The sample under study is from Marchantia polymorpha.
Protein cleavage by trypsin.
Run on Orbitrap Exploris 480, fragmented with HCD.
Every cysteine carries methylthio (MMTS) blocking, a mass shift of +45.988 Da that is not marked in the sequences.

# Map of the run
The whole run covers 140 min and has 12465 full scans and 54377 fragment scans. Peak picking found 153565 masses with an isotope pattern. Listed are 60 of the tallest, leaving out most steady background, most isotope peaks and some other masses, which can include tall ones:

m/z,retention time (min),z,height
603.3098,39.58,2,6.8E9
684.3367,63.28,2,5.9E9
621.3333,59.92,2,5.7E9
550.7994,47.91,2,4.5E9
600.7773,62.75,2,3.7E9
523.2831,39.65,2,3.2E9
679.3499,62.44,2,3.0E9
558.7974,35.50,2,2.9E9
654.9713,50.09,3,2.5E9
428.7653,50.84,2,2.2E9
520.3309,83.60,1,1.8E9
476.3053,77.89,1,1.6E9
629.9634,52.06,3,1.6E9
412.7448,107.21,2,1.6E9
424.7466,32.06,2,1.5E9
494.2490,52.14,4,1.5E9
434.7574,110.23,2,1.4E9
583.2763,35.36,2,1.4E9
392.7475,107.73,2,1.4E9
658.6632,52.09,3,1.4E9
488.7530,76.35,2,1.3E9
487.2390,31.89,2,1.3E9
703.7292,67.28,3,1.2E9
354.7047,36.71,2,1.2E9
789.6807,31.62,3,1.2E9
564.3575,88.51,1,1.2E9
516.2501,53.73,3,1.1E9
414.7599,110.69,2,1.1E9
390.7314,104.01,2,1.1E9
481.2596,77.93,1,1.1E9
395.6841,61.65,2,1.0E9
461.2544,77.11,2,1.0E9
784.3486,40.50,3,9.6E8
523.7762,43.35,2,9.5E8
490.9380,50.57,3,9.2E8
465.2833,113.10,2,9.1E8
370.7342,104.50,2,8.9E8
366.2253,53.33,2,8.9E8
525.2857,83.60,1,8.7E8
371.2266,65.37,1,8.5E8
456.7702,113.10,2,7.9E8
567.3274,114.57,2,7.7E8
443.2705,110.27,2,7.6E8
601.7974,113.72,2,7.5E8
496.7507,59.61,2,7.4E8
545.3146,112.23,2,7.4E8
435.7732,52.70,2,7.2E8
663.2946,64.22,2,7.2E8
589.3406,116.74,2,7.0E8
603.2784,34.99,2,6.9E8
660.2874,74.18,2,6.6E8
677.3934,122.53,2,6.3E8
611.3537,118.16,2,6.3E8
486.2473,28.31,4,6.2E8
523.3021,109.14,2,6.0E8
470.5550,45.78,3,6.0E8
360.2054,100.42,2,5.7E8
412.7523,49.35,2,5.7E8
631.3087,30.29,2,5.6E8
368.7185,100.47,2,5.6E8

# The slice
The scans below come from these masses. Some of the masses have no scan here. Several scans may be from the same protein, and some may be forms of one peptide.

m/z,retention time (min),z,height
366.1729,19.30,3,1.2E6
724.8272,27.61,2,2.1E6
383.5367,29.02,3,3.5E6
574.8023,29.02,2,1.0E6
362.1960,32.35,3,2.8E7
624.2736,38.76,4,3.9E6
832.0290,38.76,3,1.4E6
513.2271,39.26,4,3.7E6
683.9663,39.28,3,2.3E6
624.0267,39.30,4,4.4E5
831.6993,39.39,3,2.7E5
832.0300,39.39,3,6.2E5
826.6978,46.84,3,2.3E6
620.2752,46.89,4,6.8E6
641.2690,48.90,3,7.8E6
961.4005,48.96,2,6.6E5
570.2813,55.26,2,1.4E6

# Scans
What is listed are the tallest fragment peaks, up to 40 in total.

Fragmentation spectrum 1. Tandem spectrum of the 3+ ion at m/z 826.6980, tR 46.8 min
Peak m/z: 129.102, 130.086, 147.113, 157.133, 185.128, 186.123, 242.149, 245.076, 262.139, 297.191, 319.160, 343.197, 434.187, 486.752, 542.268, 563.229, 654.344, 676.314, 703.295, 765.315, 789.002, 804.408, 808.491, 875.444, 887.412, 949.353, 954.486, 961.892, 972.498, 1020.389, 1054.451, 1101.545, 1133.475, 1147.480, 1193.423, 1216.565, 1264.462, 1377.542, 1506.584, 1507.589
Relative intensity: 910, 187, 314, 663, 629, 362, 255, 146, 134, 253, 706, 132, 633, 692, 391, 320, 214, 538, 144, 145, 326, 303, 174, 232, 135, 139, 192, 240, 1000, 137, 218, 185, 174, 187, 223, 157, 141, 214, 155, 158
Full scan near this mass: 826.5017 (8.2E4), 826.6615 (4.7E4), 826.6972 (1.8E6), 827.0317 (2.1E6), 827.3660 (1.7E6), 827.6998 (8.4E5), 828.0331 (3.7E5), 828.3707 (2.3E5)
Best candidate: IAGEGKTDDMDEDEPAKLEN[Deamidated]GDK
Assignment confidence: very high
Runners-up: none in contention
Source protein: Nucleolar protein 56 (AXG93_2415s1090, A0A176VUP9)
Assigned peaks:
m/z 147.113: y1
m/z 262.139: y2
m/z 319.160: y3
m/z 434.187: y4
m/z 563.229: y5
m/z 676.314: y6
m/z 804.408: y7
m/z 875.444: y8
m/z 972.498: y9
m/z 486.752: y9²⁺
m/z 1101.545: y10
m/z 1216.565: y11
m/z 961.892: y17²⁺
m/z 1054.451: y19²⁺
m/z 1147.480: y21²⁺
m/z 789.002: y22³⁺
m/z 185.128: b2
m/z 242.149: b3
m/z 887.412: b9
m/z 1133.475: b11
m/z 1377.542: b13
m/z 1506.584: b14
m/z 129.102: y1-H2O
m/z 130.086: y1-NH3
m/z 954.486: y9-H2O
m/z 542.268: y10-H2O²⁺
m/z 157.133: a2
m/z 186.123: internal GK
m/z 245.076: internal DE
m/z 297.191: internal PAK
m/z 654.344: internal PAKLEN[Deamidated]
m/z 1507.589: b14+i

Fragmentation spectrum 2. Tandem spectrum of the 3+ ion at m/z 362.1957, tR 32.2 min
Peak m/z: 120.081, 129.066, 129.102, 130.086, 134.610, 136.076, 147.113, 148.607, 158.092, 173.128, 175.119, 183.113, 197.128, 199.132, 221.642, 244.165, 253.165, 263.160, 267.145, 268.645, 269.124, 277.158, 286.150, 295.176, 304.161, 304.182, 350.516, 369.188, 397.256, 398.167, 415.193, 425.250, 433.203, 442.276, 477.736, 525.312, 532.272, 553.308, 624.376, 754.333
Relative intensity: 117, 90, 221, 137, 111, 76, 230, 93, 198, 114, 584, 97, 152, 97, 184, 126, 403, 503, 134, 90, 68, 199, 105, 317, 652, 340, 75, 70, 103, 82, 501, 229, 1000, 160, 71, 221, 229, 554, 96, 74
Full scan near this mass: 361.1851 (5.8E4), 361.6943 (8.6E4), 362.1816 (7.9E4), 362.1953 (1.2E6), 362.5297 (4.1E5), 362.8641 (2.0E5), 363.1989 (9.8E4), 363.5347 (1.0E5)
Best candidate: [Delta:H(2)C(2)]-LREQVEER
Assignment confidence: high
Runners-up: none in contention
Source protein: Nucleolar protein 56 (AXG93_2415s1090, A0A176VUP9)
Assigned peaks:
m/z 175.119: y1
m/z 304.161: y2
m/z 433.203: y3
m/z 532.272: y4
m/z 148.607: b2²⁺
m/z 425.250: b3
m/z 553.308: b4
m/z 277.158: b4²⁺
m/z 158.092: y1-NH3
m/z 286.150: y2-H2O
m/z 415.193: y3-H2O
m/z 268.645: b4-NH3²⁺
m/z 397.256: a3
m/z 525.312: a4

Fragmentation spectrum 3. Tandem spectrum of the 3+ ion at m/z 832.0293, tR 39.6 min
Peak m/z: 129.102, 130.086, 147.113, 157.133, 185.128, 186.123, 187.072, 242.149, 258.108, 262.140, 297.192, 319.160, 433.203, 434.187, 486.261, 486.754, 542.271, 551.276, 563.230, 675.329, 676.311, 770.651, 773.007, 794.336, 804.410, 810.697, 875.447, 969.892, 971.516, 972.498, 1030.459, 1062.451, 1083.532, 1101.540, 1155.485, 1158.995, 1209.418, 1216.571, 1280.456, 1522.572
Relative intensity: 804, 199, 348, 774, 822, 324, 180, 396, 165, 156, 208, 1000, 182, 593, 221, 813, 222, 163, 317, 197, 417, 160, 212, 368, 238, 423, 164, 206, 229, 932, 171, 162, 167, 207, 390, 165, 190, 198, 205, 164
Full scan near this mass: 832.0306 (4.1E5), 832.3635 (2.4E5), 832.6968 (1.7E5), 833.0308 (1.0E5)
Compared with scan 1, the neutral mass is about 15.99 Da heavier. Shared peaks include scan 1's y5, y6, y7, y8, y9, y9²⁺, y10 and y11. Moved by the same mass, divided by the ion's charge: scan 1's b14 to 1522.572, y17²⁺ to 969.892, y19²⁺ to 1062.451, y21²⁺ to 1155.485, y22³⁺ to 794.336.
Best candidate: IAGEGKTDDM[Oxidation]DEDEPAKLEN[Deamidated]GDK
Assignment confidence: very high
Runners-up: none in contention
Source protein: Nucleolar protein 56 (AXG93_2415s1090, A0A176VUP9)
Assigned peaks:
m/z 147.113: y1
m/z 262.140: y2
m/z 319.160: y3
m/z 434.187: y4
m/z 563.230: y5
m/z 676.311: y6
m/z 804.410: y7
m/z 875.447: y8
m/z 972.498: y9
m/z 486.754: y9²⁺
m/z 1101.540: y10
m/z 551.276: y10²⁺
m/z 1216.571: y11
m/z 969.892: y17²⁺
m/z 1062.451: y19²⁺
m/z 1155.485: y21²⁺
m/z 770.651: y21³⁺
m/z 794.336: y22³⁺
m/z 185.128: b2
m/z 242.149: b3
m/z 1522.572: b14
m/z 129.102: y1-H2O
m/z 130.086: y1-NH3
m/z 1083.532: y10-H2O
m/z 542.271: y10-H2O²⁺
m/z 157.133: a2
m/z 810.697: prec-CH4SO³⁺
m/z 186.123: internal GK
m/z 187.072: internal GE
m/z 258.108: internal AGE
m/z 297.192: internal PAK

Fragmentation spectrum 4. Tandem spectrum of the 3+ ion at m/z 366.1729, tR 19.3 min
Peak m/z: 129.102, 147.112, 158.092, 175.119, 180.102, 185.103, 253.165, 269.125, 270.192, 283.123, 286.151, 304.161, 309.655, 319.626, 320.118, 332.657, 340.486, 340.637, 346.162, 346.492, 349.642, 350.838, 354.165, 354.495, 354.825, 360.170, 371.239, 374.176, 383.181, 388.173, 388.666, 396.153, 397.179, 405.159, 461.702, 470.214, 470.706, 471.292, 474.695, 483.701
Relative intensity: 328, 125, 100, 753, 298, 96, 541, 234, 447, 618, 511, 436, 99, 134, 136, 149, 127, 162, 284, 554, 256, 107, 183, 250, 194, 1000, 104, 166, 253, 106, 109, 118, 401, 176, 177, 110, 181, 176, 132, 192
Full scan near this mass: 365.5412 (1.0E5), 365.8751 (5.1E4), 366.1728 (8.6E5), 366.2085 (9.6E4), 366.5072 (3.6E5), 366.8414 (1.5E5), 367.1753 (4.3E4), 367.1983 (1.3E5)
Best candidate: unknown

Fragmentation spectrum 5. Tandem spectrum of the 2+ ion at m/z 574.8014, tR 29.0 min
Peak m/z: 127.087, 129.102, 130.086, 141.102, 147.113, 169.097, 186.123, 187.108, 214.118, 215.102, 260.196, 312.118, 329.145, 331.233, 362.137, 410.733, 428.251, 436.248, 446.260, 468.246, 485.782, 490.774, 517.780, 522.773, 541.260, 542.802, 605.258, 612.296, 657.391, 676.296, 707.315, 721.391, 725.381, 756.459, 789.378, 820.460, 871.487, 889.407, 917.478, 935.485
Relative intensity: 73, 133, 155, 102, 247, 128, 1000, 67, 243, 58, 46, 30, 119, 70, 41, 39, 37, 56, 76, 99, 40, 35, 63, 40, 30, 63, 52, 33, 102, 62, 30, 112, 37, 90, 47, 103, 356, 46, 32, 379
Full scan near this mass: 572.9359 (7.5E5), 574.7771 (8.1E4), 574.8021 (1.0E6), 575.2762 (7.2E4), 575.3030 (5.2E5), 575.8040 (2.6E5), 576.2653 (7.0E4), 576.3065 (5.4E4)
Best candidate: NVDVM[Oxidation]KDAIK
Assignment confidence: very high
Runners-up: none in contention
Source protein: Nucleolar protein 56 (AXG93_2415s1090, A0A176VUP9)
Assigned peaks:
m/z 147.113: y1
m/z 260.196: y2
m/z 331.233: y3
m/z 446.260: y4
m/z 721.391: y6
m/z 820.460: y7
m/z 410.733: y7²⁺
m/z 935.485: y8
m/z 468.246: y8²⁺
m/z 517.780: y9²⁺
m/z 214.118: b2
m/z 329.145: b3
m/z 889.407: b8
m/z 129.102: y1-H2O
m/z 130.086: y1-NH3
m/z 428.251: y4-H2O
m/z 657.391: y6-CH4SO
m/z 756.459: y7-CH4SO
m/z 871.487: y8-CH4SO
m/z 917.478: y8-H2O
m/z 436.248: y8-CH4SO²⁺
m/z 485.782: y9-CH4SO²⁺
m/z 312.118: b3-NH3
m/z 186.123: a2
m/z 542.802: prec-CH4SO²⁺
m/z 187.108: internal VD-CO
m/z 215.102: internal VD
m/z 362.137: internal DVM[Oxidation]

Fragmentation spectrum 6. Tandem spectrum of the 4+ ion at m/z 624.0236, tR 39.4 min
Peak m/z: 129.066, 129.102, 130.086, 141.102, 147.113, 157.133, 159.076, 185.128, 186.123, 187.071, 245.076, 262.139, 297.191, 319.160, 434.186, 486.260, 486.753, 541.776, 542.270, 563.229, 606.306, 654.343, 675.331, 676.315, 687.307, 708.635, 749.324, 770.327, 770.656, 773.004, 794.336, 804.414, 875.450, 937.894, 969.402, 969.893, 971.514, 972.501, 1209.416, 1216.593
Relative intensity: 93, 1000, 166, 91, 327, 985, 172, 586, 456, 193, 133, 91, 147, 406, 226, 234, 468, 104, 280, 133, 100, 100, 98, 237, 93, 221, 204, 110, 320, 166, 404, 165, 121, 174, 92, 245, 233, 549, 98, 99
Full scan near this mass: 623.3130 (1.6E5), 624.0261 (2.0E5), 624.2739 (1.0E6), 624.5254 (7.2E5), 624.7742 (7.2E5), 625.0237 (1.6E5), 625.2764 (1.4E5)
Against scan 3, the neutral mass is about 1.00 Da lighter. Shared peaks include scan 3's b2, y1, y2 and y3. Moved by the same mass, divided by the ion's charge: that scan's y9 to 971.514, y9²⁺ to 486.260, y17²⁺ to 969.402, y21³⁺ to 770.327.
Best candidate: IAGEGKTDDM[Oxidation]DEDEPAKLENGDK
Assignment confidence: high
Runners-up: none in contention
Source protein: Nucleolar protein 56 (AXG93_2415s1090, A0A176VUP9)
Assigned peaks:
m/z 147.113: y1
m/z 262.139: y2
m/z 319.160: y3
m/z 675.331: y6
m/z 971.514: y9
m/z 486.260: y9²⁺
m/z 969.402: y17²⁺
m/z 770.327: y21³⁺
m/z 185.128: b2
m/z 129.102: y1-H2O
m/z 130.086: y1-NH3
m/z 541.776: y10-H2O²⁺
m/z 542.270: y10-NH3²⁺
m/z 157.133: a2
m/z 297.191: internal PAK

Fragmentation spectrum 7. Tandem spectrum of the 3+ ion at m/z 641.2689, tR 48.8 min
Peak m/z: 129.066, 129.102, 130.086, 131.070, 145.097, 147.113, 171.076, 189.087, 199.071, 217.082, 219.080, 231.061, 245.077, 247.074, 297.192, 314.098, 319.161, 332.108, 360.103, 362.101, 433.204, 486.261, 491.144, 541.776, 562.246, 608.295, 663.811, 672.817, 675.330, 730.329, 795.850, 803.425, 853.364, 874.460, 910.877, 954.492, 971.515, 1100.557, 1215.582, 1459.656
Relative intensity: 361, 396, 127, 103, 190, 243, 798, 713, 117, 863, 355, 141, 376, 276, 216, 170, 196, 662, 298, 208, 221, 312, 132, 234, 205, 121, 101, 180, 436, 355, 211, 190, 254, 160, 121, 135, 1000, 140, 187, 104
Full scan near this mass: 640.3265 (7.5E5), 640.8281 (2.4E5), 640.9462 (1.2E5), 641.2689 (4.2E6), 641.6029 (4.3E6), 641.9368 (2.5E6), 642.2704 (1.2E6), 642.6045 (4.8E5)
Compared with scan 6, this peptide measures about 571.28 Da lighter. The peaks in common include that scan's y1, y3, y6, y9 and y9²⁺.
Best candidate: TDDMDEDEPAKLENGDK
Assignment confidence: very high
Runners-up: none in contention
Source protein: Nucleolar protein 56 (AXG93_2415s1090, A0A176VUP9)
Assigned peaks:
m/z 147.113: y1
m/z 319.161: y3
m/z 433.204: y4
m/z 562.246: y5
m/z 675.330: y6
m/z 803.425: y7
m/z 874.460: y8
m/z 971.515: y9
m/z 486.261: y9²⁺
m/z 1100.557: y10
m/z 1215.582: y11
m/z 608.295: y11²⁺
m/z 672.817: y12²⁺
m/z 1459.656: y13
m/z 730.329: y13²⁺
m/z 795.850: y14²⁺
m/z 853.364: y15²⁺
m/z 910.877: y16²⁺
m/z 217.082: b2
m/z 332.108: b3
m/z 129.102: y1-H2O
m/z 130.086: y1-NH3
m/z 954.492: y9-NH3
m/z 541.776: y10-H2O²⁺
m/z 663.811: y12-H2O²⁺
m/z 199.071: b2-H2O
m/z 314.098: b3-H2O
m/z 189.087: a2
m/z 219.080: internal DM-CO
m/z 231.061: internal DD
m/z 245.077: internal DE
m/z 247.074: internal DM
m/z 297.192: internal PAK
m/z 360.103: internal DED
m/z 362.101: internal DDM
m/z 491.144: internal DMDE

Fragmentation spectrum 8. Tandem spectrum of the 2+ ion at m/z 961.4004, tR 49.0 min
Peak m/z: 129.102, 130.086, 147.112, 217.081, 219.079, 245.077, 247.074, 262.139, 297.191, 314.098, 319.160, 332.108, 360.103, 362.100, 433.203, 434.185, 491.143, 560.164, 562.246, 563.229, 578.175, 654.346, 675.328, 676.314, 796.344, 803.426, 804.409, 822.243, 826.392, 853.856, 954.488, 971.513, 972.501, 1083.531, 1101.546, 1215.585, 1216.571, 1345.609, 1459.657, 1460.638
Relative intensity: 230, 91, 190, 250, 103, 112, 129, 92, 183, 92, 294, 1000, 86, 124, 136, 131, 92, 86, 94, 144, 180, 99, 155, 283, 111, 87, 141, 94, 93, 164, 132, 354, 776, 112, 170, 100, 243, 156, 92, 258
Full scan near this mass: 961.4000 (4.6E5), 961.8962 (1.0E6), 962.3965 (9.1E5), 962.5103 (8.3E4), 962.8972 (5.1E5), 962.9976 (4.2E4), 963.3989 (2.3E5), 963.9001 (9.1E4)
Same neutral mass as scan 7, in a different charge state and at about the same time. Recurring here: that scan's y3, y4, y5, y6, y7, y9, y11 and y13.
Best candidate: TDDMDEDEPAKLENGDK
Assignment confidence: very high
Runners-up: none in contention
Source protein: Nucleolar protein 56 (AXG93_2415s1090, A0A176VUP9)
Assigned peaks:
m/z 147.112: y1
m/z 262.139: y2
m/z 319.160: y3
m/z 433.203: y4
m/z 562.246: y5
m/z 675.328: y6
m/z 803.426: y7
m/z 971.513: y9
m/z 1215.585: y11
m/z 1459.657: y13
m/z 217.081: b2
m/z 332.108: b3
m/z 578.175: b5
m/z 822.243: b7
m/z 129.102: y1-H2O
m/z 130.086: y1-NH3
m/z 954.488: y9-NH3
m/z 1083.531: y10-NH3
m/z 314.098: b3-H2O
m/z 560.164: b5-H2O
m/z 219.079: internal DM-CO
m/z 245.077: internal DE
m/z 247.074: internal DM
m/z 297.191: internal PAK
m/z 360.103: internal DED
m/z 362.100: internal DDM
m/z 491.143: internal DMDE

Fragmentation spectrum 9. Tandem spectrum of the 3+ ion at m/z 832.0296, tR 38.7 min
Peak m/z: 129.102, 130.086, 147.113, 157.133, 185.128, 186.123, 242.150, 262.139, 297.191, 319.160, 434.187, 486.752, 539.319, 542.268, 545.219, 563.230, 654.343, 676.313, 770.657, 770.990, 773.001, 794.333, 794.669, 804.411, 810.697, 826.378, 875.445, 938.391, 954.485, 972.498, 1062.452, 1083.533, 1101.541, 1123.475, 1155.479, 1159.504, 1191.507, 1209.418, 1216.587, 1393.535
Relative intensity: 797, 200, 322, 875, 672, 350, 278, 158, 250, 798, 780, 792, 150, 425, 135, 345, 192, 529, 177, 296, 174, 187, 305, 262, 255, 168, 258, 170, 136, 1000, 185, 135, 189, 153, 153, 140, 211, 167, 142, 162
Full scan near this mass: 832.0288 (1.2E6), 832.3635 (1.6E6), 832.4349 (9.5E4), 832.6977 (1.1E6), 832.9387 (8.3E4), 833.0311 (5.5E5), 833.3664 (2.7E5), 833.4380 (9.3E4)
Same precursor as scan 3. The peaks in common include scan 3's y8, y9, y9²⁺, y10, y19²⁺, y21²⁺, y21³⁺ and y22³⁺.
Best candidate: IAGEGKTDDM[Oxidation]DEDEPAKLEN[Deamidated]GDK
Assignment confidence: very high
Runners-up: none in contention
Source protein: Nucleolar protein 56 (AXG93_2415s1090, A0A176VUP9)
Assigned peaks:
m/z 147.113: y1
m/z 262.139: y2
m/z 319.160: y3
m/z 434.187: y4
m/z 563.230: y5
m/z 676.313: y6
m/z 804.411: y7
m/z 875.445: y8
m/z 972.498: y9
m/z 486.752: y9²⁺
m/z 1101.541: y10
m/z 1062.452: y19²⁺
m/z 1155.479: y21²⁺
m/z 770.657: y21³⁺
m/z 794.333: y22³⁺
m/z 185.128: b2
m/z 242.150: b3
m/z 1393.535: b13
m/z 129.102: y1-H2O
m/z 130.086: y1-NH3
m/z 545.219: y5-H2O
m/z 954.485: y9-H2O
m/z 1083.533: y10-H2O
m/z 542.268: y10-H2O²⁺
m/z 1123.475: y21-CH4SO²⁺
m/z 157.133: a2
m/z 810.697: prec-CH4SO³⁺
m/z 186.123: internal GK
m/z 297.191: internal PAK
m/z 539.319: internal PAKLE
m/z 654.343: internal PAKLEN[Deamidated]
m/z 770.990: y21³⁺+i
m/z 794.669: y22³⁺+i

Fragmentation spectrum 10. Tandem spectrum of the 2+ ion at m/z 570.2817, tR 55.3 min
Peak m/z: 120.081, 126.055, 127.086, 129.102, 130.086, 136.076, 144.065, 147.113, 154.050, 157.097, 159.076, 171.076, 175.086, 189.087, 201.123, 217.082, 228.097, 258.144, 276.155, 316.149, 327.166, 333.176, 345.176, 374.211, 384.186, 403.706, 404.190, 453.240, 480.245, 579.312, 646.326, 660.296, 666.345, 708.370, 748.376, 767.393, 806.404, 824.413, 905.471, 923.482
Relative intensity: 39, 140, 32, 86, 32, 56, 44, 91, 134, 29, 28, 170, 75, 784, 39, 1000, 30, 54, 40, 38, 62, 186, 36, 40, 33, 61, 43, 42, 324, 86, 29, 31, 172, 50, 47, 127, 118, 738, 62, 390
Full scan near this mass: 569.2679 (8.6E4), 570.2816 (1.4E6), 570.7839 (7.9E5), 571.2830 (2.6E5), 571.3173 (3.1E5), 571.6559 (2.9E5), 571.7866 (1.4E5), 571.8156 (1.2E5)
Best candidate: SEVGTSVFGEK
Assignment confidence: very high
Runners-up: none in contention
Source protein: Nucleolar protein 56 (AXG93_2415s1090, A0A176VUP9)
Assigned peaks:
m/z 147.113: y1
m/z 276.155: y2
m/z 333.176: y3
m/z 480.245: y4
m/z 579.312: y5
m/z 666.345: y6
m/z 767.393: y7
m/z 824.413: y8
m/z 923.482: y9
m/z 217.082: b2
m/z 316.149: b3
m/z 129.102: y1-H2O
m/z 130.086: y1-NH3
m/z 258.144: y2-H2O
m/z 806.404: y8-H2O
m/z 403.706: y8-H2O²⁺
m/z 905.471: y9-H2O
m/z 453.240: y9-H2O²⁺
m/z 189.087: a2
m/z 157.097: internal VG
m/z 159.076: internal GT
m/z 345.176: internal VGTS
m/z 120.081: immonium F

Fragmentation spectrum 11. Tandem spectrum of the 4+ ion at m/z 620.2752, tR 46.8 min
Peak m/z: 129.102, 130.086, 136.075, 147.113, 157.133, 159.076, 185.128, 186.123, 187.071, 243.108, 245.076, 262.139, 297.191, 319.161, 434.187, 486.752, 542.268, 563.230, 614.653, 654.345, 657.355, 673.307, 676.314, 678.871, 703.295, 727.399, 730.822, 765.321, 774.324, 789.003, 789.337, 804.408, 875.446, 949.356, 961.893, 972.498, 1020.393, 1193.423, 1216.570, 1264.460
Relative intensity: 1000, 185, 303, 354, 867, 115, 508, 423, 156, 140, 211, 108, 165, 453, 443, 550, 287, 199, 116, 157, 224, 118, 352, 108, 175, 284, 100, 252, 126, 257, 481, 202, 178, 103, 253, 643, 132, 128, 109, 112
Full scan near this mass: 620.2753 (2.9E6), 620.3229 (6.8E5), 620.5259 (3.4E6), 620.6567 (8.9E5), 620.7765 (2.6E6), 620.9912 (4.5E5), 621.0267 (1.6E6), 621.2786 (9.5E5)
Same neutral mass as scan 1, in a different charge state and at about the same time. Shared peaks include that scan's y6, y7, y8, y9, y9²⁺, y11, y17²⁺ and y22³⁺.
Best candidate: IAGEGKTDDMDEDEPAKLEN[Deamidated]GDK
Assignment confidence: very high
Runners-up: none in contention
Source protein: Nucleolar protein 56 (AXG93_2415s1090, A0A176VUP9)
Assigned peaks:
m/z 147.113: y1
m/z 262.139: y2
m/z 319.161: y3
m/z 434.187: y4
m/z 563.230: y5
m/z 676.314: y6
m/z 804.408: y7
m/z 875.446: y8
m/z 972.498: y9
m/z 486.752: y9²⁺
m/z 1216.570: y11
m/z 673.307: y12²⁺
m/z 730.822: y13²⁺
m/z 961.893: y17²⁺
m/z 765.321: y21³⁺
m/z 789.003: y22³⁺
m/z 185.128: b2
m/z 657.355: b7
m/z 129.102: y1-H2O
m/z 130.086: y1-NH3
m/z 542.268: y10-H2O²⁺
m/z 157.133: a2
m/z 159.076: internal GE-CO
m/z 186.123: internal GK
m/z 187.071: internal GE
m/z 245.076: internal DE
m/z 297.191: internal PAK
m/z 654.345: internal PAKLEN[Deamidated]
m/z 789.337: y22³⁺+i

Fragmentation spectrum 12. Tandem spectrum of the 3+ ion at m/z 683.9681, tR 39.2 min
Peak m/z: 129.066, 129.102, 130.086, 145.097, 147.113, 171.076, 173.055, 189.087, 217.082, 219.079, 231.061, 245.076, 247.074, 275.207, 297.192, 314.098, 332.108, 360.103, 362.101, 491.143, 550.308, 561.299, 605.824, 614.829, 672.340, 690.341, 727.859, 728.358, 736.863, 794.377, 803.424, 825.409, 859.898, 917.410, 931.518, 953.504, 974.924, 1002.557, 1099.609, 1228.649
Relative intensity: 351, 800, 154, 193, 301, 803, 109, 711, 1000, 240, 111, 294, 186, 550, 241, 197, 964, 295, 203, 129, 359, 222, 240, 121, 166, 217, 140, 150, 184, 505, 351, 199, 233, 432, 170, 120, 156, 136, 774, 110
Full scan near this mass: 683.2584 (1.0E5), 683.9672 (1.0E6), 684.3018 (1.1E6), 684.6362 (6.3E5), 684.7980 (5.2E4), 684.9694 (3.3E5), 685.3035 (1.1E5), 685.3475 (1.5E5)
Against scan 8, this peptide measures about 128.10 Da heavier. The peaks in common include scan 8's b2, b3 and y1. Moved by the same mass: that scan's y4 to 561.299 (y5 here), y5 to 690.341 (y6 here), y6 to 803.424 (y7 here), y7 to 931.518 (y8 here), y9 to 1099.609 (y10 here).
Best candidate: TDDMDEDEPAKLENGDKK
Assignment confidence: very high
Runners-up: none in contention
Source protein: Nucleolar protein 56 (AXG93_2415s1090, A0A176VUP9)
Assigned peaks:
m/z 147.113: y1
m/z 275.207: y2
m/z 561.299: y5
m/z 690.341: y6
m/z 803.424: y7
m/z 931.518: y8
m/z 1002.557: y9
m/z 1099.609: y10
m/z 550.308: y10²⁺
m/z 1228.649: y11
m/z 614.829: y11²⁺
m/z 672.340: y12²⁺
m/z 736.863: y13²⁺
m/z 794.377: y14²⁺
m/z 859.898: y15²⁺
m/z 917.410: y16²⁺
m/z 974.924: y17²⁺
m/z 217.082: b2
m/z 332.108: b3
m/z 129.102: y1-H2O
m/z 130.086: y1-NH3
m/z 605.824: y11-H2O²⁺
m/z 727.859: y13-H2O²⁺
m/z 314.098: b3-H2O
m/z 189.087: a2
m/z 173.055: internal GD
m/z 219.079: internal DM-CO
m/z 231.061: internal DD
m/z 245.076: internal DE
m/z 247.074: internal DM
m/z 297.192: internal PAK
m/z 360.103: internal DED
m/z 362.101: internal DDM
m/z 491.143: internal DMDE
m/z 728.358: y13-H2O²⁺+i

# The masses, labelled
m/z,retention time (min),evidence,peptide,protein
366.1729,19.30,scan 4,unassigned,-
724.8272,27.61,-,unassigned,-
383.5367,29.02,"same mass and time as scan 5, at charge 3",NVDVM[Oxidation]KDAIK,Nucleolar protein 56 (A0A176VUP9)
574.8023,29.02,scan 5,NVDVM[Oxidation]KDAIK,Nucleolar protein 56 (A0A176VUP9)
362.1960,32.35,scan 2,[Delta:H(2)C(2)]-LREQVEER,Nucleolar protein 56 (A0A176VUP9)
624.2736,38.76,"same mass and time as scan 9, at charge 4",IAGEGKTDDM[Oxidation]DEDEPAKLEN[Deamidated]GDK,Nucleolar protein 56 (A0A176VUP9)
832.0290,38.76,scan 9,IAGEGKTDDM[Oxidation]DEDEPAKLEN[Deamidated]GDK,Nucleolar protein 56 (A0A176VUP9)
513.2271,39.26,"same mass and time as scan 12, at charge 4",TDDMDEDEPAKLENGDKK,Nucleolar protein 56 (A0A176VUP9)
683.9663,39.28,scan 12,TDDMDEDEPAKLENGDKK,Nucleolar protein 56 (A0A176VUP9)
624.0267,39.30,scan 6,IAGEGKTDDM[Oxidation]DEDEPAKLENGDK,Nucleolar protein 56 (A0A176VUP9)
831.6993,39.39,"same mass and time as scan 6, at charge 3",IAGEGKTDDM[Oxidation]DEDEPAKLENGDK,Nucleolar protein 56 (A0A176VUP9)
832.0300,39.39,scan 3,IAGEGKTDDM[Oxidation]DEDEPAKLEN[Deamidated]GDK,Nucleolar protein 56 (A0A176VUP9)
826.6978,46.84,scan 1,IAGEGKTDDMDEDEPAKLEN[Deamidated]GDK,Nucleolar protein 56 (A0A176VUP9)
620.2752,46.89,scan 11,IAGEGKTDDMDEDEPAKLEN[Deamidated]GDK,Nucleolar protein 56 (A0A176VUP9)
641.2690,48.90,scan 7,TDDMDEDEPAKLENGDK,Nucleolar protein 56 (A0A176VUP9)
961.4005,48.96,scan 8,TDDMDEDEPAKLENGDK,Nucleolar protein 56 (A0A176VUP9)
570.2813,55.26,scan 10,SEVGTSVFGEK,Nucleolar protein 56 (A0A176VUP9)

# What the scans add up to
- Scans 1, 2, 3, 5, 6, 7, 8, 9, 10, 11 and 12: 6 peptides of Nucleolar protein 56 (AXG93_2415s1090, A0A176VUP9). These scans cover residues 433-451 and 464-497 of its 618 residues.